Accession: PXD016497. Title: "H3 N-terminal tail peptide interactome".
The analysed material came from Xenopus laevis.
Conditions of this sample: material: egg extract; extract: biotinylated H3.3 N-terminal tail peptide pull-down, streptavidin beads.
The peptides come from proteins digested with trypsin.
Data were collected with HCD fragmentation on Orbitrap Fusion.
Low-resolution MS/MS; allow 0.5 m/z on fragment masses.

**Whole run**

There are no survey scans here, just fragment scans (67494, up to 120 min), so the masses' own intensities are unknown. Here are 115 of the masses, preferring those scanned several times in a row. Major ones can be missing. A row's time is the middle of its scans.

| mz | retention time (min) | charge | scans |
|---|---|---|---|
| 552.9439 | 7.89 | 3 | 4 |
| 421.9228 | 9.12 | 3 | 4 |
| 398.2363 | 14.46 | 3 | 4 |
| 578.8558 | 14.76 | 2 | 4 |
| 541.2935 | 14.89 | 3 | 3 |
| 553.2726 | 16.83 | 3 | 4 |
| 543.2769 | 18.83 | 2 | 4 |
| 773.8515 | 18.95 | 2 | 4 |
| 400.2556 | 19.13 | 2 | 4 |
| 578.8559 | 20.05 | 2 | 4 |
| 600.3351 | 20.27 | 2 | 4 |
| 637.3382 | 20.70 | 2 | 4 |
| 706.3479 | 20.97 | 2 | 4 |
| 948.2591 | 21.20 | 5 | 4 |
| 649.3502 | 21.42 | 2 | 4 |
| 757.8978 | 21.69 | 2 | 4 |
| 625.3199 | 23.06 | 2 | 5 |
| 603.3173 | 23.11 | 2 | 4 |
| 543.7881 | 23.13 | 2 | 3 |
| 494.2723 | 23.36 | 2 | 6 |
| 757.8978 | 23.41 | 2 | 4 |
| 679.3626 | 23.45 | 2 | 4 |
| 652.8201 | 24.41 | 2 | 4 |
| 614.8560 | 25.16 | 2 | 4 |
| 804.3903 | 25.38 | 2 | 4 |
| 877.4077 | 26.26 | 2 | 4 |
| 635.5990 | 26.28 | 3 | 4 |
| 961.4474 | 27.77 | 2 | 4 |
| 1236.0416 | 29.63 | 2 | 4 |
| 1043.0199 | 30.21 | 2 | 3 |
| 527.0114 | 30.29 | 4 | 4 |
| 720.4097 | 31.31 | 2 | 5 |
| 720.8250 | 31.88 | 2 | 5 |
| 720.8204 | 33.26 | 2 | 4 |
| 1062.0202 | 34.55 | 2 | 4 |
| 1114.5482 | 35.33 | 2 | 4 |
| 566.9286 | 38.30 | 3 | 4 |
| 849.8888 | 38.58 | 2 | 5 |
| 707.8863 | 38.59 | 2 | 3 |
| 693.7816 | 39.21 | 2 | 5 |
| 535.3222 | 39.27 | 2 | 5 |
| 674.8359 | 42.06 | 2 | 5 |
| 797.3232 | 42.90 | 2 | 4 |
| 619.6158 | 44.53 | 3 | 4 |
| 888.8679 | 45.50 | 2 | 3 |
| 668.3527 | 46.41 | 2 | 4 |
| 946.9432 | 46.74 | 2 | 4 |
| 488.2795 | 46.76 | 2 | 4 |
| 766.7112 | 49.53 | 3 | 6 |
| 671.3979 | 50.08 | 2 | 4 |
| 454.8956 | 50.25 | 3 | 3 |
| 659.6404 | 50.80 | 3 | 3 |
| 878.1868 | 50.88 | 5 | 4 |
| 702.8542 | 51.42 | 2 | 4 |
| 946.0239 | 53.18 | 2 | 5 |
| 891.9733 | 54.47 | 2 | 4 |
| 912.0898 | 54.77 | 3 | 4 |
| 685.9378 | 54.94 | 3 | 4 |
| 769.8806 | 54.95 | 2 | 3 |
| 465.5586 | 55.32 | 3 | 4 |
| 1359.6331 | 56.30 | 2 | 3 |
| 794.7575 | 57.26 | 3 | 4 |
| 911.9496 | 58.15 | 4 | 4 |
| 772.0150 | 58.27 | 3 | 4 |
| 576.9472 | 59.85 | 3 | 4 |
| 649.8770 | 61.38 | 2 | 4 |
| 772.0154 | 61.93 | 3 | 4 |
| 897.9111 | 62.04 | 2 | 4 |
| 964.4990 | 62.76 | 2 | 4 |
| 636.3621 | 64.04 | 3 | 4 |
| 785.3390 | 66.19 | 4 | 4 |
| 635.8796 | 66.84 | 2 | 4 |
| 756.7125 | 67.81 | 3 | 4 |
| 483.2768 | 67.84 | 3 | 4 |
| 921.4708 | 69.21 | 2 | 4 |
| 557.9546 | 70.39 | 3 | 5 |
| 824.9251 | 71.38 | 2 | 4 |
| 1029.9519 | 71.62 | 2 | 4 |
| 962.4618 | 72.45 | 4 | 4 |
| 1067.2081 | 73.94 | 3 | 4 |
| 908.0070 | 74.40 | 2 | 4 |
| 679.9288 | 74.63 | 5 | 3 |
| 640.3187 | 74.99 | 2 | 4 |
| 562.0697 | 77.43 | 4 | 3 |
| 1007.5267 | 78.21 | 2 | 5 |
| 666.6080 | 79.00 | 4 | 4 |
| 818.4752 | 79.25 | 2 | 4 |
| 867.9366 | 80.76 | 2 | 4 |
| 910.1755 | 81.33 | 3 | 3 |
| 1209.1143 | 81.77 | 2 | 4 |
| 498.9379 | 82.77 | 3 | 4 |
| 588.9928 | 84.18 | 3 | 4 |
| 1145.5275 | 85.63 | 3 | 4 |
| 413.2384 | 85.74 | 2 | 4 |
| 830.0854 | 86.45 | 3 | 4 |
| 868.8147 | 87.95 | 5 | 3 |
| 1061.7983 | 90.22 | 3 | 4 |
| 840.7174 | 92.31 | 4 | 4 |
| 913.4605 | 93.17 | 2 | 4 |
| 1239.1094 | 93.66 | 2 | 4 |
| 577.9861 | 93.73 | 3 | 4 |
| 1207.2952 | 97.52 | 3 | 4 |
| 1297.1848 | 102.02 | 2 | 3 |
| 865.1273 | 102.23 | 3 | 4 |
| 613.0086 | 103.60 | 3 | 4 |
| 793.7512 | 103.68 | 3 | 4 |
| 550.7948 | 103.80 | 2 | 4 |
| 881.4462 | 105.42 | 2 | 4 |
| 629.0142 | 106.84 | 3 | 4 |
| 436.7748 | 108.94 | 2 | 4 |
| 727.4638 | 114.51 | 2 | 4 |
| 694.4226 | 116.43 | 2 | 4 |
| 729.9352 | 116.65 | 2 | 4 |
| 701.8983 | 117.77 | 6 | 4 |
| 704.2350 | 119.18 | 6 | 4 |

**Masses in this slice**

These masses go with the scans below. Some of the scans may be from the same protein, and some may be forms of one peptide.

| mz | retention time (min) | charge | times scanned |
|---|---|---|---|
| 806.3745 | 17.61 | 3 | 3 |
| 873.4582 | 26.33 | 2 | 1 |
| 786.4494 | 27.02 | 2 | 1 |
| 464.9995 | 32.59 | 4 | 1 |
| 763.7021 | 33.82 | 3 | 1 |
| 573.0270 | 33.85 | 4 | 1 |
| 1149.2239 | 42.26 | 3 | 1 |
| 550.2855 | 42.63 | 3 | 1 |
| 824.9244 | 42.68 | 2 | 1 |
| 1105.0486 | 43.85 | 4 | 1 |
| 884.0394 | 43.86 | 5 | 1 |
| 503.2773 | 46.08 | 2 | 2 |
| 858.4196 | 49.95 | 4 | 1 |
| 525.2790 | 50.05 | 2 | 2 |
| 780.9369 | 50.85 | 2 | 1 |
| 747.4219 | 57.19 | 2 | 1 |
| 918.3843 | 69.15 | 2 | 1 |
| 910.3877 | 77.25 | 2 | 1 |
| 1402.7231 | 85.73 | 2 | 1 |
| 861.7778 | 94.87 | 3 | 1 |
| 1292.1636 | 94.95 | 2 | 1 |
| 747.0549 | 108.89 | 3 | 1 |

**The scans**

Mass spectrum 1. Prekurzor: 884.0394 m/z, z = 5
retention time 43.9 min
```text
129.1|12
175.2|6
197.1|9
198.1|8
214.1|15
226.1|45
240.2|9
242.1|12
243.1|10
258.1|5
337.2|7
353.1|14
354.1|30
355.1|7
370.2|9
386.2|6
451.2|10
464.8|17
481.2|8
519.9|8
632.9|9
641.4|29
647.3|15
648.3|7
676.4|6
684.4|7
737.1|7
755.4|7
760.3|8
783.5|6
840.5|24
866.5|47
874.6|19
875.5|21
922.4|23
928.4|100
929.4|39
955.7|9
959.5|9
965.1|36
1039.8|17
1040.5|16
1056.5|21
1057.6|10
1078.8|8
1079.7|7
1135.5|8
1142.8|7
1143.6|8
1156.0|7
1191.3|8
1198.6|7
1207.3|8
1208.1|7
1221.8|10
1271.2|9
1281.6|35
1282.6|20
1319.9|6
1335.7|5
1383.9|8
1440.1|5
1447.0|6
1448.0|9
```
Fragment matches: y1 at 175.2, a2 at 214.1, b2 at 242.1, b3-NH3 at 353.1, b3 at 370.2, y8 2+ at 464.8, b4-NH3 at 481.2, y11 2+ at 641.4, y5 at 647.3, y5 isotope at 648.3, b6 at 755.4, y6 at 760.3, y8 at 928.4, y8 isotope at 929.4, y9 at 1056.5, y9 isotope at 1057.6, y11 at 1281.6, y11 isotope at 1282.6
Putative IDs:
* QLQQEQAYLMSLQHDHRPQQPPQQPQPQQPALSQQER: 0.90
Protein: non-specific serine/threonine protein kinase (map4k4.S, A0A8J0UL41)

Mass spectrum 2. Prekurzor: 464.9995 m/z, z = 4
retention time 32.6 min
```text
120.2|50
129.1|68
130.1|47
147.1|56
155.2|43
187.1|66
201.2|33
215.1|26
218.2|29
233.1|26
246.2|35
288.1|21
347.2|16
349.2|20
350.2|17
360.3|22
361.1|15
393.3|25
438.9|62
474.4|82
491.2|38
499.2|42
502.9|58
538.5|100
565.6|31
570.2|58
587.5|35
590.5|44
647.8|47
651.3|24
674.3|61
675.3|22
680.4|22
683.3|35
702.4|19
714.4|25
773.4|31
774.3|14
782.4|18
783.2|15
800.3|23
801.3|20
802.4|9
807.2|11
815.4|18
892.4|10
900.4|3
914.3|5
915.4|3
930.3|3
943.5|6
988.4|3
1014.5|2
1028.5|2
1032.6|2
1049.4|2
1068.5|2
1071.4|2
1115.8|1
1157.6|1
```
Fragment matches: y1-H2O at 129.1, y1 at 147.1, y5 2+ at 360.3, y7 2+ at 474.4, b4 at 499.2, y8 2+ at 502.9, y9 2+ at 538.5, b5 or b11 2+ at 570.2, b12 2+ at 647.8, b6 at 683.3, y5-NH3 at 702.4, b7 at 782.4, b9-H2O at 892.4, y7-NH3 at 930.3
Putative IDs:
* [-17.0265]-QYSHALVAGIDRYPRK: 0.99
Protein: 60S ribosomal protein L27 (rpl27.L, A0A1L8ETY8)

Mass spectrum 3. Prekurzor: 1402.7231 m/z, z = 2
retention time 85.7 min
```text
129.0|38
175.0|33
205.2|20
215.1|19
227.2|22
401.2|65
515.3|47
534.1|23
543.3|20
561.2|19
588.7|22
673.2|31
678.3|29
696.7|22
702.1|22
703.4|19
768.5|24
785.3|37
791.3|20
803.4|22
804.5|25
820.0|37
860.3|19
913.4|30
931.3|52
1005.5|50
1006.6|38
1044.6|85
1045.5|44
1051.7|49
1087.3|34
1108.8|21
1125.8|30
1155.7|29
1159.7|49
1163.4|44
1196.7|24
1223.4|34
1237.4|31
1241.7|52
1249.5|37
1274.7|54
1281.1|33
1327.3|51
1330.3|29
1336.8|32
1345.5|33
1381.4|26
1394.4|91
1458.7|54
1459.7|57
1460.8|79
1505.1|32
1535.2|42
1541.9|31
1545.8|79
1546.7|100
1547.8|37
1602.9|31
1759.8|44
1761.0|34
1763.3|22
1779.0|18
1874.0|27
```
Fragment matches: y1 at 175.0, a2 at 215.1, y3 at 401.2, y4 at 515.3, y5 at 678.3, b6 at 702.1, b7-H2O at 785.3, y6 at 791.3, b7 at 803.4, b8-H2O at 913.4, b8 at 931.3, y8 at 1005.5, y8 isotope at 1006.6, b9 at 1044.6, b9 isotope at 1045.5, y18 2+ at 1051.7, y20 2+ at 1159.7, b11-NH3 at 1241.7, y22 2+ at 1281.1, y12 at 1458.7, y12 isotope at 1459.7, y13 at 1545.8, y15 at 1759.8, y15 isotope at 1761.0
Putative IDs:
* IEQDTDTKITISPLQDLTLYNPER with an M+1 precursor: 0.99
Protein: Insulin-like growth factor 2 mRNA-binding protein 3-A (igf2bp3-a, O73932) (or a close relative)

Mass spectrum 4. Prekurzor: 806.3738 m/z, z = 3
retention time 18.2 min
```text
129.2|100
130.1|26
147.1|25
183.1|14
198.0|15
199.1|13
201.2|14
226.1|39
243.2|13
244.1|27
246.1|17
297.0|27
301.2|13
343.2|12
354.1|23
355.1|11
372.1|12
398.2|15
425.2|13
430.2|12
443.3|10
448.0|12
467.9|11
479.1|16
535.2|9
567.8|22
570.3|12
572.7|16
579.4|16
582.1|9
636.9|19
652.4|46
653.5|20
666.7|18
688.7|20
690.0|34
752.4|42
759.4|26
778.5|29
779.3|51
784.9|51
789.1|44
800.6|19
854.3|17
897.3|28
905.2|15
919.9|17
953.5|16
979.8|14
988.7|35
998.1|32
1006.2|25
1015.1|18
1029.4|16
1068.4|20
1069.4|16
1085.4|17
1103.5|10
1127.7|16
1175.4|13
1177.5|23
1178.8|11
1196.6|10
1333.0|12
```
Fragment matches: y1-H2O at 129.2, y1 at 147.1, b2-H2O at 226.1, b2 at 244.1, b3-H2O at 297.0, b4-H2O at 354.1, b4 at 372.1, b5-H2O at 425.2, b5 at 443.3, y5 at 479.1, b13 2+ at 666.7, y9 at 897.3, a10 at 953.5, y10 at 998.1, y11-NH3 at 1068.4, y11-NH3 isotope at 1069.4, y11 at 1085.4
Putative IDs:
* ENAGAAEKPITIHSTPEGC[+31.9898]SAACK: 0.25
* ENAGAAEKPITIHSTPEGCSAAC[+31.9898]K: 0.05
* anything else: 0.70
The site of the modification is ambiguous.
Protein: Insulin-like growth factor 2 mRNA-binding protein 3-A (igf2bp3-a, O73932) (or a close relative), if the peptide is right

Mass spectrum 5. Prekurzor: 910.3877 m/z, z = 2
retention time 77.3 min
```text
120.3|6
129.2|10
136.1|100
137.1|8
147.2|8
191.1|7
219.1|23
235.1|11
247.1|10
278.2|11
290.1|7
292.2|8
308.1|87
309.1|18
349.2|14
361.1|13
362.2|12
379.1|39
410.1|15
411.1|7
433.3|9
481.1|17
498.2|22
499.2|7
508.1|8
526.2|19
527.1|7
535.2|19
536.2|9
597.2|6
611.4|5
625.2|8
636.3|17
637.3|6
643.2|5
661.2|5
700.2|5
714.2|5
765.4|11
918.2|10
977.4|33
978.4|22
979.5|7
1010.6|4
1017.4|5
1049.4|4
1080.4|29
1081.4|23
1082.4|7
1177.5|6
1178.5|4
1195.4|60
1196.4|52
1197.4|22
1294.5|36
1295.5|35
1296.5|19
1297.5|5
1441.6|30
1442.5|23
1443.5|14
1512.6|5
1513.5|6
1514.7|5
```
Fragment matches: y1-H2O at 129.2, imm(Y) at 136.1, y1 at 147.2, y2 at 278.2, b3-H2O at 290.1, b3 at 308.1, y3 at 349.2, b4-H2O at 361.1, b4 at 379.1, a5 at 498.2, b5-H2O at 508.1, b5 at 526.2, b5 isotope at 527.1, y4 at 535.2, y4 isotope at 536.2, a6 at 597.2, b6 at 625.2, y5 at 636.3, y5 isotope at 637.3, y6 at 765.4, y8 at 977.4, y8 isotope at 978.4, y9 at 1080.4, y9 isotope at 1081.4, y10-H2O at 1177.5, y10-H2O isotope at 1178.5, y10 at 1195.4, y10 isotope at 1196.4, y11 at 1294.5, y11 isotope at 1295.5, y12 at 1441.6, y12 isotope at 1442.5, y13 at 1512.6
Putative IDs:
* SGYAFVDCPDETWAMK: 0.99
Protein: Insulin-like growth factor 2 mRNA-binding protein 3-A (igf2bp3-a, O73932) (or a close relative)

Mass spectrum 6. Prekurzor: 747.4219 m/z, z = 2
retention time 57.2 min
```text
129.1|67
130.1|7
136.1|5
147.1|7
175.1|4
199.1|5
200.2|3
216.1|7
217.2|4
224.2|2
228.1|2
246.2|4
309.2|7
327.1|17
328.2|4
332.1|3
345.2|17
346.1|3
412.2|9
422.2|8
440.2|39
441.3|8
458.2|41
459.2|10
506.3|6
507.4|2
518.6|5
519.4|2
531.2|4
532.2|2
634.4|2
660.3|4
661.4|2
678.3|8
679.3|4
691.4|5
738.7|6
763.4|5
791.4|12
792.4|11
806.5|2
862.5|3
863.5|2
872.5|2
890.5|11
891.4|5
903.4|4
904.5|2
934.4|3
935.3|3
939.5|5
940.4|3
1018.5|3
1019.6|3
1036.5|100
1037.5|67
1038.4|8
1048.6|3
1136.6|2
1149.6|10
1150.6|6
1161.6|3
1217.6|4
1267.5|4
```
Fragment matches: y1-H2O at 129.1, y1 at 147.1, b2-H2O at 199.1, y2-H2O at 228.1, y2 at 246.2, b3-H2O at 327.1, b3 at 345.2, b4-H2O at 440.2, b4 at 458.2, b4 isotope at 459.2, y4 at 506.3, y4 isotope at 507.4, y5 at 634.4, y6 at 691.4, y7 at 792.4, y8 at 939.5, y8 isotope at 940.4, y9-H2O at 1018.5, y9 at 1036.5, y9 isotope at 1037.5, y10 at 1149.6, y10 isotope at 1150.6
Putative IDs:
* ESKIPFTGQFLVK: 0.99
Protein: Insulin-like growth factor 2 mRNA-binding protein 3-A (igf2bp3-a, O73932) (or a close relative)

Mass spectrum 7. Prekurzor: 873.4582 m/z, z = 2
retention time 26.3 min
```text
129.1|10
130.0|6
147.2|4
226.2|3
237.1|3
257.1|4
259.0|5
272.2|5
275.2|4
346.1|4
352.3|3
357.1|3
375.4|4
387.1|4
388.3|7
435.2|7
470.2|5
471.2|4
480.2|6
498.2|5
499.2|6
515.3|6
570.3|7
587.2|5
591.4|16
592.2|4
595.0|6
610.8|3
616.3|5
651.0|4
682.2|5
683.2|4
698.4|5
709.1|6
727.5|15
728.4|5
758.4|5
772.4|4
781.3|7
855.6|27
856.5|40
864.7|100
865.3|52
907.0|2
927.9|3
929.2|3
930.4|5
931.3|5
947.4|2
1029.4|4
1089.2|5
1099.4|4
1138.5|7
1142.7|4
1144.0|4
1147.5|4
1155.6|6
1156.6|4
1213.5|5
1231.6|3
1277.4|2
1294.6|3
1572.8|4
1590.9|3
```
Fragment matches: y2 at 272.2, b2-NH3 at 275.2, y3 at 435.2, b4-H2O at 498.2, b4-NH3 at 499.2, b5-NH3 at 570.3, b5 at 587.2, y4 at 591.4, y4 isotope at 592.2, b6-H2O at 682.2, y13 2+ at 727.5, b7-H2O at 781.3, precursor-H2O 2+ at 864.7, precursor-NH3 2+ at 865.3, y8-NH3 at 930.4, y8 at 947.4, b11-NH3 at 1138.5, y10-NH3 at 1142.7, b11 at 1155.6, b11 isotope at 1156.6, b12-NH3 at 1294.6
Putative IDs:
* QYSHALVAGIDRYPR: 0.99
Protein: 60S ribosomal protein L27 (rpl27.L, A0A1L8ETY8)

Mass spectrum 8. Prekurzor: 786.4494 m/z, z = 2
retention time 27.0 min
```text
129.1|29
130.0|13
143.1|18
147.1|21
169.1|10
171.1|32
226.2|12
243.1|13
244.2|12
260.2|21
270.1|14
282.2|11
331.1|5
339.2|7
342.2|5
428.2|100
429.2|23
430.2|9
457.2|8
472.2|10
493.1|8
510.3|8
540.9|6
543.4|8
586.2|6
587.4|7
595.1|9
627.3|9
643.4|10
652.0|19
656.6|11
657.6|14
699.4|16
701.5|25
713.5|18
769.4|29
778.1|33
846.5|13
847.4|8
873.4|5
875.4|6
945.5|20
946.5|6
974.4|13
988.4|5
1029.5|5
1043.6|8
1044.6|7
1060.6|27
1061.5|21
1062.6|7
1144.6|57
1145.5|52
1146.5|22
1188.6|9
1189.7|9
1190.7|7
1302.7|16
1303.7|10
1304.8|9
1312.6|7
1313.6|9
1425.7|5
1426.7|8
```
Fragment matches: y1-H2O at 129.1, a2 at 143.1, y1 at 147.1, b2 at 171.1, y2-NH3 at 243.1, y2 at 260.2, b3 at 270.1, y3 at 331.1, y4 at 428.2, y4 isotope at 429.2, y5 at 543.4, y10 2+ at 595.1, b6 at 627.3, y11 2+ at 652.0, y6 at 699.4, y12 2+ at 701.5, b13 2+ at 713.5, y7 at 846.5, y7 isotope at 847.4, b8 at 873.4, y8 at 945.5, y8 isotope at 946.5, b9 at 1029.5, y9-NH3 at 1043.6, y9-NH3 isotope at 1044.6, y9 at 1060.6, y9 isotope at 1061.5, b10 at 1144.6, b10 isotope at 1145.5, y10 at 1188.6, y10 isotope at 1189.7, y11 at 1302.7, y11 isotope at 1303.7, b12 at 1312.6, b13 at 1425.7
Putative IDs:
* AVVNKDVFRDPALK: 0.99
Protein: 60S ribosomal protein L27 (rpl27.L, A0A1L8ETY8)

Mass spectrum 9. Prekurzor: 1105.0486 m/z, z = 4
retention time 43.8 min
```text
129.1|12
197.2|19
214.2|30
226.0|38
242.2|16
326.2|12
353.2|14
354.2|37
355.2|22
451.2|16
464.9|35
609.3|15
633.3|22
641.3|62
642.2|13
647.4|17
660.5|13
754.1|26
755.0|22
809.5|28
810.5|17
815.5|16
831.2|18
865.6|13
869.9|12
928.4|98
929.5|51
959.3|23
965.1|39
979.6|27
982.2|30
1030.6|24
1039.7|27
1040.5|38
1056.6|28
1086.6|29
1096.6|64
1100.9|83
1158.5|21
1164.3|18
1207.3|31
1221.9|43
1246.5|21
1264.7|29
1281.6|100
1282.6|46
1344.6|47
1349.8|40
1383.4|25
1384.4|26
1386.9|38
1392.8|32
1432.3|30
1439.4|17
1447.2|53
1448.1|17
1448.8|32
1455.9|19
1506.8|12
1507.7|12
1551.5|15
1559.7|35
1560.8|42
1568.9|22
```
Fragment matches: a2 at 214.2, b2 at 242.2, b3-NH3 at 353.2, y8 2+ at 464.9, b5-H2O at 609.3, y11 2+ at 641.3, y5 at 647.4, y13 2+ at 754.1, y7 at 831.2, y8 at 928.4, y8 isotope at 929.5, y9 at 1056.6, y11-NH3 at 1264.7, y11 at 1281.6, y11 isotope at 1282.6, y34 3+ at 1349.8, b24 2+ at 1455.9, y13 at 1506.8, y13 isotope at 1507.7
Putative IDs:
* QLQQEQAYLMSLQHDHRPQQPPQQPQPQQPALSQQER with an M+1 precursor: 0.80
* anything else: 0.20
Protein: non-specific serine/threonine protein kinase (map4k4.S, A0A8J0UL41), if the peptide is right

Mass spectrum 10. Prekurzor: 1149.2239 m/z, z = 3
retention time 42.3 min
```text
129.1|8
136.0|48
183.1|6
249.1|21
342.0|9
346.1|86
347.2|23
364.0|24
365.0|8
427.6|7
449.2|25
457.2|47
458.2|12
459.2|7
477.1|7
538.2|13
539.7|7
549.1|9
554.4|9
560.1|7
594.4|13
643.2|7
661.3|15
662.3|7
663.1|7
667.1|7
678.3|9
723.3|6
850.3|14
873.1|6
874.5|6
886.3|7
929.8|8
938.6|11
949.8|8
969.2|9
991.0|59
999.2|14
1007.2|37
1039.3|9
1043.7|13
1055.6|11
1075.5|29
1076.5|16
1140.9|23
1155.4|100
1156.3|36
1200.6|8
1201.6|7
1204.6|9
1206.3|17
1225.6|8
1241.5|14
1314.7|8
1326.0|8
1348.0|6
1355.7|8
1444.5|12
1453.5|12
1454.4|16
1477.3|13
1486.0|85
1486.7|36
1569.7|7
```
Fragment matches: imm(Y) at 136.0, b2-H2O at 183.1, b3-H2O at 346.1, b3 at 364.0, b3 isotope at 365.0, a4 at 449.2, y4 at 457.2, y4 isotope at 458.2, b4 at 477.1, y9 2+ at 538.2, y5 at 594.4, a6 at 661.3, y7 at 850.3, y17 2+ at 1007.2, y9 at 1075.5, y9 isotope at 1076.5, y20 2+ at 1155.4, b22-H2O 2+ at 1225.6, y22 2+ at 1241.5, b26-H2O 2+ or b26-NH3 2+ at 1486.7
Putative IDs:
* VTYIPDEM[+15.9949]ATPQAPSQQLQQQPQQQHPQGR: 0.90
Protein: Insulin-like growth factor 2 mRNA-binding protein 3-A (igf2bp3-a, O73932)

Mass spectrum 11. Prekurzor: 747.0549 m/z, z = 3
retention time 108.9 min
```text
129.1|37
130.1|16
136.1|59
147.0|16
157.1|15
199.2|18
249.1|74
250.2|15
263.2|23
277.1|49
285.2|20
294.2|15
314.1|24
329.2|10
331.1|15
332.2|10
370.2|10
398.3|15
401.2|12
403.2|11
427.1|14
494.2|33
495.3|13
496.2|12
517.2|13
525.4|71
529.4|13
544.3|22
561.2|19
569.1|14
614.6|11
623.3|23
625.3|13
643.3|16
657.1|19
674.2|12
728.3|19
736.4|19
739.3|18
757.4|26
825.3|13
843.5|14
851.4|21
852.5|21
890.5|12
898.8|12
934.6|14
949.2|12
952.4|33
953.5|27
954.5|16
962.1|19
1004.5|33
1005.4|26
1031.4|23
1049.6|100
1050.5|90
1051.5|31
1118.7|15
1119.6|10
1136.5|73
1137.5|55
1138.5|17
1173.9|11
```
Fragment matches: y1-H2O at 129.1, imm(Y) at 136.1, y1 at 147.0, a2 at 249.1, b2 at 277.1, y2 at 294.2, y4 at 494.2, y4 isotope at 495.3, y9 2+ at 525.4, b5-NH3 at 544.3, b5 at 561.2, y10 2+ at 569.1, y5 at 623.3, y6 at 736.4, y7 at 851.4, b8 at 890.5, y8 at 952.4, b9 at 1004.5, b9 isotope at 1005.4, y9 at 1049.6, y10 at 1136.5, y10 isotope at 1137.5
Putative IDs:
* LYIGNLSENVSPTDLESLFK: 0.99
Protein: Insulin-like growth factor 2 mRNA-binding protein 3-A (igf2bp3-a, O73932)

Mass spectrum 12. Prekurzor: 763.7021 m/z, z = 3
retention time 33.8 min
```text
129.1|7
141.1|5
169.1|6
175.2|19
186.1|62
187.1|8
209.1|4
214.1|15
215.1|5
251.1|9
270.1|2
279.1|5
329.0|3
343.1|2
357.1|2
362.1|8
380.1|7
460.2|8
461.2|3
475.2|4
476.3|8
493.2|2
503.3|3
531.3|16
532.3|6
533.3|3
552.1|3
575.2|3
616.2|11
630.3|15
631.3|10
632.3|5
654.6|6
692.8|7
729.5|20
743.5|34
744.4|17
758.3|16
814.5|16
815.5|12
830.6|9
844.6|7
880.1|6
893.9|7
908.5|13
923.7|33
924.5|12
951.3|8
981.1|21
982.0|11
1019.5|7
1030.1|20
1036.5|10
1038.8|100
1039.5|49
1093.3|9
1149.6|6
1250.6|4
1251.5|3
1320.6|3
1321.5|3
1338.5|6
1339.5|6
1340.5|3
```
Fragment matches: y1 at 175.2, a2 at 186.1, b2 at 214.1, b5 2+ at 251.1, b3 at 329.0, y4 at 460.2, y4 isotope at 461.2, y9 2+ at 476.3, y5 at 531.3, y5 isotope at 532.3, y17 3+ at 616.2, y6 at 630.3, b13-H2O 2+ at 729.5, y7 or y13 2+ at 743.5, y8 at 814.5, b15 2+ at 830.6, y15 2+ at 844.6, b16 2+ at 880.1, y17 2+ at 923.7, y18 2+ at 981.1, y19 2+ at 1038.8, b11 at 1251.5, b12-H2O at 1320.6, b12-NH3 at 1321.5, b12 at 1338.5, b12 isotope at 1339.5
Putative IDs:
* NVDDGTSDRQYSHALVAGIDR: 0.99
Protein: 60S ribosomal protein L27 (rpl27.L, A0A1L8ETY8)

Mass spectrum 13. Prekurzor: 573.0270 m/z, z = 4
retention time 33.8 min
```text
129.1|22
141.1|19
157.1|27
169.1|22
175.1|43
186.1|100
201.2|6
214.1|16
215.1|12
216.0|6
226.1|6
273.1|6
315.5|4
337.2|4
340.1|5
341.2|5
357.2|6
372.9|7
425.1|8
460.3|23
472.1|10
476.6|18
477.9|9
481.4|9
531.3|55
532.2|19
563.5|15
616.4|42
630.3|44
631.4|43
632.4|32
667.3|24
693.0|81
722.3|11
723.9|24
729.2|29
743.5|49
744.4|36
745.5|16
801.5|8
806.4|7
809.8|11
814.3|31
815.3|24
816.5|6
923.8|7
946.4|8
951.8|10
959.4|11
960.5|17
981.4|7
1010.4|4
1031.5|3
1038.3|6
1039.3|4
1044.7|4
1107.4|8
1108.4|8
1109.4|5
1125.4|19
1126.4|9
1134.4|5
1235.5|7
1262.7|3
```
Same neutral mass as scan 12, in a different charge state and at about the same time. Recurring here: scan 12's y1, y4, y5, y6, y8, y9 2+, y17 2+ and y17 3+.
Fragment matches: y1-H2O at 157.1, y1 at 175.1, a2 at 186.1, b2 at 214.1, y2-NH3 at 273.1, y4 at 460.3, y9 2+ at 476.6, y5 at 531.3, y5 isotope at 532.2, y15 3+ at 563.5, y17 3+ at 616.4, y6 at 630.3, y19 3+ at 693.0, y7 or y13 2+ at 743.5, y8 at 814.3, y17 2+ at 923.8, b9 at 960.5
Putative IDs:
* NVDDGTSDRQYSHALVAGIDR: 0.99
Protein: 60S ribosomal protein L27 (rpl27.L, A0A1L8ETY8)

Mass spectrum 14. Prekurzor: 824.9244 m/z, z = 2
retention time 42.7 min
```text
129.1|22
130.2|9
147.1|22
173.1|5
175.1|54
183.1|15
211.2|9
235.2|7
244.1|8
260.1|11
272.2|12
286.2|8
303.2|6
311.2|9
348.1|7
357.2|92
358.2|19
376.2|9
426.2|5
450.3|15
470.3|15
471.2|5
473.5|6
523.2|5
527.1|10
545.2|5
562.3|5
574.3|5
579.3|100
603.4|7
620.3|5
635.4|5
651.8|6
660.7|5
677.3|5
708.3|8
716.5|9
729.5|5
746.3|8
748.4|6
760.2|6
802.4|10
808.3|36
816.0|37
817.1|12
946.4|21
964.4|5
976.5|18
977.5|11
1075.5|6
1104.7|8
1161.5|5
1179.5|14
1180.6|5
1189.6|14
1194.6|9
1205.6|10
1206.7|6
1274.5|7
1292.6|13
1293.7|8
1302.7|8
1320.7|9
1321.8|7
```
Fragment matches: y1-H2O at 129.1, y1 at 147.1, a2 at 173.1, b2-H2O at 183.1, y2 at 260.1, b3-H2O at 311.2, y3 at 357.2, y3 isotope at 358.2, b4-H2O at 426.2, y4 at 470.3, y4 isotope at 471.2, b5-H2O at 527.1, b5 at 545.2, y10 2+ at 603.4, y11-H2O 2+ at 651.8, y11 2+ at 660.7, b7-H2O at 802.4, precursor-H2O 2+ at 816.0, y8 at 976.5, y8 isotope at 977.5, y9 at 1104.7, b10-H2O at 1161.5, b10 at 1179.5, b10 isotope at 1180.6, y10 at 1205.6, y10 isotope at 1206.7, b11-H2O at 1274.5, b11 at 1292.6, b11 isotope at 1293.7, y11-H2O at 1302.7, y11 at 1320.7, y11 isotope at 1321.8
Putative IDs:
* EAQDTKFTEEIPLK: 0.99
Protein: Insulin-like growth factor 2 mRNA-binding protein 3-A (igf2bp3-a, O73932) (or a close relative)

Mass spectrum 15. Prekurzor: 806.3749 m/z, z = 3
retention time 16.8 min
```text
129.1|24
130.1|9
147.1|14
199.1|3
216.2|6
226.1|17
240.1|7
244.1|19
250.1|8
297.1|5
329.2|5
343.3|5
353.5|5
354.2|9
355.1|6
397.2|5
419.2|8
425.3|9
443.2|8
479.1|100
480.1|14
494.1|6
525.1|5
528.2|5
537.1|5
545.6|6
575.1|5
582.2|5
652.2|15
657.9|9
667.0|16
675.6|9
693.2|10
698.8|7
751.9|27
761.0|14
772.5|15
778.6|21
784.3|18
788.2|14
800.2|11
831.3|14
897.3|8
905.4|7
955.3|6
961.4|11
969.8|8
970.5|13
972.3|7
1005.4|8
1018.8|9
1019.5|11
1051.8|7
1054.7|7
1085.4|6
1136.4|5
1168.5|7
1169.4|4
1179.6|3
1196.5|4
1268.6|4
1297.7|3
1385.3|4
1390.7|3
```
Fragment matches: y1-H2O at 129.1, y1 at 147.1, a2 at 216.2, b2-H2O at 226.1, y5 2+ at 240.1, b2 at 244.1, y2 at 250.1, b3-H2O at 297.1, b4-H2O at 354.2, b5-H2O at 425.3, b5 at 443.2, y5 at 479.1, y5 isotope at 480.1, b13-H2O 2+ at 657.9, b13 2+ at 667.0, b15-H2O 2+ or b23-H2O 3+ at 751.9, b15 2+ at 761.0, y8 at 800.2, y9 at 897.3, b19-NH3 2+ or b19-H2O 2+ at 961.4, b19 2+ at 969.8, y11 at 1085.4
Putative IDs:
* ENAGAAEKPITIHSTPEGC[+31.9898]SAACK: 0.30
* anything else: 0.70
Protein: Insulin-like growth factor 2 mRNA-binding protein 3-A (igf2bp3-a, O73932) (or a close relative), if the peptide is right

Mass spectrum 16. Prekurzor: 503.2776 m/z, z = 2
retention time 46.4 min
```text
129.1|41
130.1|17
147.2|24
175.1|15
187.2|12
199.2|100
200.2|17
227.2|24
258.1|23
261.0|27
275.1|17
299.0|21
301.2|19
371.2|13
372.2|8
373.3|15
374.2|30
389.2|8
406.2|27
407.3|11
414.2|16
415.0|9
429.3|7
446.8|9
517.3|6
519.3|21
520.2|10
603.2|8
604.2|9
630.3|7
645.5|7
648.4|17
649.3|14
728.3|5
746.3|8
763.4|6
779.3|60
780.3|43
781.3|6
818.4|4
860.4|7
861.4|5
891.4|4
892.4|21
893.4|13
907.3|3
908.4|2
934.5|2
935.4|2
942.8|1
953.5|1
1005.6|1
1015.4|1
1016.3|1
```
Fragment matches: y1-H2O at 129.1, y1 at 147.2, a2 at 199.2, b2 at 227.2, y2-NH3 at 258.1, y2 at 275.1, y3-NH3 at 389.2, y3 at 406.2, y7 2+ at 446.8, y4 at 519.3, y5-H2O at 630.3, y5 at 648.4, y6 at 779.3, y7 at 892.4, y7 isotope at 893.4
Putative IDs:
* IIMEIMQK: 0.99
Protein: Insulin-like growth factor 2 mRNA-binding protein 3-A (igf2bp3-a, O73932) (or a close relative)

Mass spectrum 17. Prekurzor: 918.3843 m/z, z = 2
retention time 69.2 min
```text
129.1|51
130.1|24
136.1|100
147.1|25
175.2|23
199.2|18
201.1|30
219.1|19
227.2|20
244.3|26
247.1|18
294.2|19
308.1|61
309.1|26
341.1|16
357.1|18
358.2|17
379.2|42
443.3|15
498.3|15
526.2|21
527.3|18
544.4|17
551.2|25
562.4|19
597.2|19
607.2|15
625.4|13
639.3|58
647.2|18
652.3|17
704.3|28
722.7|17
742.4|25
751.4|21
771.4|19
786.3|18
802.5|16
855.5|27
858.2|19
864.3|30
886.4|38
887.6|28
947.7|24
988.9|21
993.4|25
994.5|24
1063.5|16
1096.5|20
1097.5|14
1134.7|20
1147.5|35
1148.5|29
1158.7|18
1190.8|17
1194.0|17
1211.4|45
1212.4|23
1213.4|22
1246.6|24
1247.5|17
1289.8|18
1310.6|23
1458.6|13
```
Relative to scan 5, the neutral mass is about 15.99 Da heavier. The peaks in common include scan 5's b3, b4, b5, b6 and y1. Moved by the same mass: scan 5's y2 to 294.2, y4 to 551.2, y5 to 652.3, y8 to 993.4, y9 to 1096.5.
Fragment matches: y1-H2O at 129.1, imm(Y) at 136.1, y1 at 147.1, y2 at 294.2, b3 at 308.1, b4 at 379.2, a5 at 498.3, b5 at 526.2, y4 at 551.2, a6 or y10-H2O 2+ at 597.2, b6 at 625.4, y5 at 652.3, y8 at 993.4, y9 at 1096.5, y9 isotope at 1097.5, y10 at 1211.4, y10 isotope at 1212.4, y11 at 1310.6
Putative IDs:
* SGYAFVDCPDETWAM[+15.9949]K: 0.99
Protein: Insulin-like growth factor 2 mRNA-binding protein 3-A (igf2bp3-a, O73932) (or a close relative)

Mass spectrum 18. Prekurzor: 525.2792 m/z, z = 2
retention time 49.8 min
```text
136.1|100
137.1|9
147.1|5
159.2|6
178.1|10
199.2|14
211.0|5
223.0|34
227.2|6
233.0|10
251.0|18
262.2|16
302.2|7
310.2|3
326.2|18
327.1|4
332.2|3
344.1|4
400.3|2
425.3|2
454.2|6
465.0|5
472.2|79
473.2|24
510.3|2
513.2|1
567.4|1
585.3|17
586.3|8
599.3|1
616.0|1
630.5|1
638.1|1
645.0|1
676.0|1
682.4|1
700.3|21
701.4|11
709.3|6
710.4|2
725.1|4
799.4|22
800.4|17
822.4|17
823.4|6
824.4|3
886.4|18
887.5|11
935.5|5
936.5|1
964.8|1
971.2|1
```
Fragment matches: y1 at 147.1, a2 at 223.0, b2-H2O at 233.0, b2 at 251.0, y2 at 262.2, b3-H2O at 332.2, y7 2+ at 400.3, y4-H2O at 454.2, b4 at 465.0, y4 at 472.2, y4 isotope at 473.2, y5 at 585.3, y5 isotope at 586.3, y6-H2O at 682.4, y6 at 700.3, y6 isotope at 701.4, y7 at 799.4, y8 at 886.4, y8 isotope at 887.5
Putative IDs:
* YSVDIPLDK: 0.99
Protein: 60S ribosomal protein L27 (rpl27.L, A0A1L8ETY8)

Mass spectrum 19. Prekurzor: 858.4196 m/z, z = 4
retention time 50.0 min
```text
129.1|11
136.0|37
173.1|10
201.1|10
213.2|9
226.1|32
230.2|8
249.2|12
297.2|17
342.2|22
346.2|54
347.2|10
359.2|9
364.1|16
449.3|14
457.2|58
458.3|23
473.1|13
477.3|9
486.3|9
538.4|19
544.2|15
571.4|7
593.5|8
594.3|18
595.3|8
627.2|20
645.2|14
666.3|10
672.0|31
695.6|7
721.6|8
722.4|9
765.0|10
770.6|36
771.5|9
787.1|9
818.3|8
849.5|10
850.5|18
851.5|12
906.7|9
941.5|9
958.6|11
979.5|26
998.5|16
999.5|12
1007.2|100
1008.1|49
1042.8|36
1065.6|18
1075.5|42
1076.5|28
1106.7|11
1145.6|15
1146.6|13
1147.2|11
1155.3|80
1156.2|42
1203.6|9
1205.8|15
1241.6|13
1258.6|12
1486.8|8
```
Fragment matches: imm(Y) at 136.0, a2 at 173.1, b2 at 201.1, y3-H2O at 342.2, b3-H2O at 346.2, b3 at 364.1, a4 at 449.3, y4 at 457.2, y4 isotope at 458.3, b4 at 477.3, y9 2+ at 538.4, y5 at 594.3, y5 isotope at 595.3, y17 3+ at 672.0, y18 3+ at 695.6, y6 at 722.4, y20 3+ at 770.6, y13 2+ at 787.1, b7 at 818.3, y7 at 850.5, y7 isotope at 851.5, y16 2+ at 958.6, y17 2+ at 1007.2, y18 2+ at 1042.8, y9 at 1075.5, y9 isotope at 1076.5, y19 2+ at 1106.7, y20 2+ at 1155.3, y10 at 1203.6, y21 2+ at 1205.8, a14 at 1486.8
Putative IDs:
* VTYIPDEMATPQAPSQQLQQQPQQQHPQGR with an M+1 precursor: 0.50
* VTYIPDEMATPQAPSQQ[+0.9840]LQQQPQQQHPQGR: 0.15
* VTYIPDEMATPQAPSQQLQ[+0.9840]QQPQQQHPQGR: 0.10
* VTYIPDEMATPQ[+0.9840]APSQQLQQQPQQQHPQGR: 0.05
* anything else: 0.20
Protein: Insulin-like growth factor 2 mRNA-binding protein 3-A (igf2bp3-a, O73932), if the peptide is right

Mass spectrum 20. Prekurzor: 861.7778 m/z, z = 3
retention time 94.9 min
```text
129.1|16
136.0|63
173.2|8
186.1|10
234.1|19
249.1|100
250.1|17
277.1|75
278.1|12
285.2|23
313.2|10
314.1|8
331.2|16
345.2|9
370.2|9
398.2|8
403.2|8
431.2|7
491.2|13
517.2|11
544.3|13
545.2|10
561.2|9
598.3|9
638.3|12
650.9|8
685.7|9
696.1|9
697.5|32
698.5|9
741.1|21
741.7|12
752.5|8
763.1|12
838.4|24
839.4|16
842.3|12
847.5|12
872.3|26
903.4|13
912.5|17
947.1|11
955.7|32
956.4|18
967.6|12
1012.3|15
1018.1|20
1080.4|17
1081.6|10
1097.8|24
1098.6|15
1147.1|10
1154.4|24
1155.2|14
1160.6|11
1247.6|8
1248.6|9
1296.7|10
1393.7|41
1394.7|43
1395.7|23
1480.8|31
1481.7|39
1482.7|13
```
Against scan 11, the neutral mass is about 344.17 Da heavier. The peaks in common include that scan's b2 and b5. Moved by the same mass: that scan's y1 to 491.2 (y4 here), y2 to 638.3 (y5 here), y4 to 838.4 (y7 here), y5 to 967.6 (y8 here), y6 to 1080.4 (y9 here).
Fragment matches: y1-H2O at 129.1, imm(Y) at 136.0, y3-H2O 2+ at 173.2, y2 at 234.1, a2 at 249.1, b2 at 277.1, y3-H2O at 345.2, y4 at 491.2, b5-NH3 at 544.3, b5 at 561.2, y10 2+ at 598.3, y5 at 638.3, y12 2+ at 697.5, y13 2+ at 741.1, b14 2+ at 752.5, y7 at 838.4, y7 isotope at 839.4, y15 2+ at 847.5, y17 2+ at 955.7, y8 at 967.6, y18 2+ at 1012.3, y9 at 1080.4, y9 isotope at 1081.6, y20 2+ at 1097.8, y21 2+ at 1154.4, y11 at 1296.7, y12 at 1393.7, y12 isotope at 1394.7, y13 at 1480.8
Putative IDs:
* LYIGNLSENVSPTDLESLFKESK: 0.99
Protein: Insulin-like growth factor 2 mRNA-binding protein 3-A (igf2bp3-a, O73932)

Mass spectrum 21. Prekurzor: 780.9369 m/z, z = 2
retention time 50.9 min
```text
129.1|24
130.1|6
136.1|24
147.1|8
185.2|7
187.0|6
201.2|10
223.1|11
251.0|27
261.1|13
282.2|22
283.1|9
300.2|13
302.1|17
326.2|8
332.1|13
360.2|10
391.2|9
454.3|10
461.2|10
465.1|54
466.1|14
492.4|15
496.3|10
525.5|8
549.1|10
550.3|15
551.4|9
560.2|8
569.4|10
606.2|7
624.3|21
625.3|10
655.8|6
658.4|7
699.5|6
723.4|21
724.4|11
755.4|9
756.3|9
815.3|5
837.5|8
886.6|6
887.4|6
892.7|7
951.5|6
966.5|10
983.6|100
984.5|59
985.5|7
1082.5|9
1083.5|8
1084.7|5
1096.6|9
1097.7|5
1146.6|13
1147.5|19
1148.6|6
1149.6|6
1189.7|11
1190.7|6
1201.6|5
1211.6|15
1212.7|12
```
Compared with scan 18, this peptide measures about 511.32 Da heavier. The peaks in common include that scan's b2, b4 and y1. Moved by the same mass, divided by the ion's charge: that scan's y4 to 983.6 (y9 here), y5 to 1096.6 (y10 here), y6 to 1211.6 (y11 here), y7 2+ to 655.8 (y12 2+ here).
Fragment matches: y1-H2O at 129.1, y1 at 147.1, a2 at 223.1, b2 at 251.0, y2 at 261.1, b3-H2O at 332.1, y3 at 360.2, b4 at 465.1, b4 isotope at 466.1, y9 2+ at 492.4, y10 2+ at 549.1, a5 at 550.3, b5-H2O at 560.2, y11 2+ at 606.2, y12 2+ at 655.8, y6 at 658.4, y7-H2O at 755.4, y7-NH3 at 756.3, y8 at 886.6, y9-NH3 at 966.5, y9 at 983.6, y9 isotope at 984.5, y10 at 1096.6, y10 isotope at 1097.7, b11 at 1201.6, y11 at 1211.6, y11 isotope at 1212.7
Putative IDs:
* YSVDIPLDKAVVNK: 0.99
Protein: 60S ribosomal protein L27 (rpl27.L, A0A1L8ETY8)

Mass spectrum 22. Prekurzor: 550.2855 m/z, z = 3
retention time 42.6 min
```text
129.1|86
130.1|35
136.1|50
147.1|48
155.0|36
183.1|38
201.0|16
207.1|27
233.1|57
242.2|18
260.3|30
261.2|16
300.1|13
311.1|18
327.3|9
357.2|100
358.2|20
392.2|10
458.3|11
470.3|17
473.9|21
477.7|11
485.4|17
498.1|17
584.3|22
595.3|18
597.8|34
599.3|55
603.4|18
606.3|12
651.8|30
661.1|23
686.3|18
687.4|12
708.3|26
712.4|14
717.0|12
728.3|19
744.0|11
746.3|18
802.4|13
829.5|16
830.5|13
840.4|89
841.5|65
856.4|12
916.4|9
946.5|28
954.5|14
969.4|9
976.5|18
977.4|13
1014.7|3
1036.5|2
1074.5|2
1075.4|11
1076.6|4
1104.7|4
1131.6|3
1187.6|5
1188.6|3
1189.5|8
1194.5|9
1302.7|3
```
The same neutral mass as scan 14, in a different charge state and at about the same time. Recurring here: scan 14's y1, y2, y3, y4, y8, y9, y10 2+ and y11 2+.
Fragment matches: y1-H2O at 129.1, y1 at 147.1, b2-H2O at 183.1, b2 at 201.0, y2-H2O at 242.2, y2 at 260.3, y5 2+ at 300.1, b3-H2O at 311.1, y3 at 357.2, y3 isotope at 358.2, y4 at 470.3, y5 at 599.3, y10 2+ at 603.4, y11-H2O 2+ at 651.8, y11 2+ at 661.1, b12-H2O 2+ at 686.3, y6 at 728.3, y7 at 829.5, y8 at 976.5, y8 isotope at 977.4, y9 at 1104.7, y10-H2O at 1187.6, y11-H2O at 1302.7
Putative IDs:
* EAQDTKFTEEIPLK: 0.99
Protein: Insulin-like growth factor 2 mRNA-binding protein 3-A (igf2bp3-a, O73932) (or a close relative)

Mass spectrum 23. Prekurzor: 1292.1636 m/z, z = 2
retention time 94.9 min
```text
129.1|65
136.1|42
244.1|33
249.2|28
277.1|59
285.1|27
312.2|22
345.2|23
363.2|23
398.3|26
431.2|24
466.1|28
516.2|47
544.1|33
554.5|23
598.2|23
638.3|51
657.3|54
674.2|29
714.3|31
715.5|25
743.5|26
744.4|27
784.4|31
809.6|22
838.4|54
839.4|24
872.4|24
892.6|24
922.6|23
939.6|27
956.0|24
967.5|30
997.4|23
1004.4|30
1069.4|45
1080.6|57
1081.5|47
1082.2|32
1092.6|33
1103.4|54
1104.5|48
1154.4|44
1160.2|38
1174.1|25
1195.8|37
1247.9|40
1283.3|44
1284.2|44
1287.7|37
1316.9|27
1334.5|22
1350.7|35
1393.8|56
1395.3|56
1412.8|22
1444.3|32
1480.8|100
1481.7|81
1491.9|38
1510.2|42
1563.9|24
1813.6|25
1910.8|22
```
Same neutral mass as scan 20, in a different charge state and at about the same time. Shared peaks include scan 20's b2, y5, y7, y8, y9, y12, y13 and y21 2+.
Fragment matches: y1-H2O at 129.1, imm(Y) at 136.1, a2 at 249.2, b2 at 277.1, y3-H2O at 345.2, y3 at 363.2, y5 at 638.3, b6-NH3 at 657.3, b6 at 674.2, b7-H2O at 743.5, b7-NH3 at 744.4, y7 at 838.4, y7 isotope at 839.4, b8-H2O at 872.4, y8 at 967.5, b9 at 1004.4, y19 2+ at 1069.4, y9 at 1080.6, y9 isotope at 1081.5, b10 at 1103.4, y21 2+ at 1154.4, y10 at 1195.8, precursor-H2O 2+ at 1283.3, b12 at 1287.7, y12 at 1393.8, y13 at 1480.8, y13 isotope at 1481.7
Putative IDs:
* LYIGNLSENVSPTDLESLFKESK: 0.99
Protein: Insulin-like growth factor 2 mRNA-binding protein 3-A (igf2bp3-a, O73932)

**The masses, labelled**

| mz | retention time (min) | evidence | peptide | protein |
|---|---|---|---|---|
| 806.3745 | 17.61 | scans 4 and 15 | ENAGAAEKPITIHSTPEGC[+31.9898]SAACK (only a guess) | igf2bp3-a (or a close relative), if the peptide is right |
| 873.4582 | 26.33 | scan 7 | QYSHALVAGIDRYPR | rpl27.L |
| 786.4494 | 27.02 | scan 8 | AVVNKDVFRDPALK | rpl27.L |
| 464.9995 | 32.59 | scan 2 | [-17.0265]-QYSHALVAGIDRYPRK | rpl27.L |
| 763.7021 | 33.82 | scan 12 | NVDDGTSDRQYSHALVAGIDR | rpl27.L |
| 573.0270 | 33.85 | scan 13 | NVDDGTSDRQYSHALVAGIDR | rpl27.L |
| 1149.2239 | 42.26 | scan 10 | VTYIPDEM[+15.9949]ATPQAPSQQLQQQPQQQHPQGR | igf2bp3-a |
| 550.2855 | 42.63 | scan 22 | EAQDTKFTEEIPLK | igf2bp3-a (or a close relative) |
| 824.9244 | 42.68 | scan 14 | EAQDTKFTEEIPLK | igf2bp3-a (or a close relative) |
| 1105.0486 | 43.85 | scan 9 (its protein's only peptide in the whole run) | QLQQEQAYLMSLQHDHRPQQPPQQPQPQQPALSQQER with an M+1 precursor (uncertain) | map4k4.S, if the peptide is right (rests on one peptide) |
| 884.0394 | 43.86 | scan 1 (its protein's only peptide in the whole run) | QLQQEQAYLMSLQHDHRPQQPPQQPQPQQPALSQQER | map4k4.S (rests on one peptide) |
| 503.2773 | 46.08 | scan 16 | IIMEIMQK | igf2bp3-a (or a close relative) |
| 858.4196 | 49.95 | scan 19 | VTYIPDEMATPQAPSQQLQQQPQQQHPQGR with an M+1 precursor (uncertain) | igf2bp3-a, if the peptide is right |
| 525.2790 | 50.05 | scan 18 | YSVDIPLDK | rpl27.L |
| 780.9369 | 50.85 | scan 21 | YSVDIPLDKAVVNK | rpl27.L |
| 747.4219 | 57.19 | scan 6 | ESKIPFTGQFLVK | igf2bp3-a (or a close relative) |
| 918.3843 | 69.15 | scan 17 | SGYAFVDCPDETWAM[+15.9949]K | igf2bp3-a (or a close relative) |
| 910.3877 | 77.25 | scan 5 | SGYAFVDCPDETWAMK | igf2bp3-a (or a close relative) |
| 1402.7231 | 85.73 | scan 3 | IEQDTDTKITISPLQDLTLYNPER with an M+1 precursor | igf2bp3-a (or a close relative) |
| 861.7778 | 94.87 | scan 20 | LYIGNLSENVSPTDLESLFKESK | igf2bp3-a |
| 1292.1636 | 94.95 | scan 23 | LYIGNLSENVSPTDLESLFKESK | igf2bp3-a |
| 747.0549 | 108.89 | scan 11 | LYIGNLSENVSPTDLESLFK | igf2bp3-a |

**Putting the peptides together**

- Scans 2, 7, 8, 12, 13, 18 and 21: 6 peptides of 60S ribosomal protein L27 (rpl27.L, A0A1L8ETY8). These scans cover residues 28-52 and 85-107 of its 136 residues.
- Scans 3, 5, 6, 10, 11, 14, 16, 17, 20, 22 and 23: 8 peptides of Insulin-like growth factor 2 mRNA-binding protein 3-A (igf2bp3-a, O73932). These scans cover residues 4-52, 151-180, 269-290 and 312-335 of its 594 residues. 5 of the peptides could also come from a close relative. Scans 4, 15 and 19 may belong here too.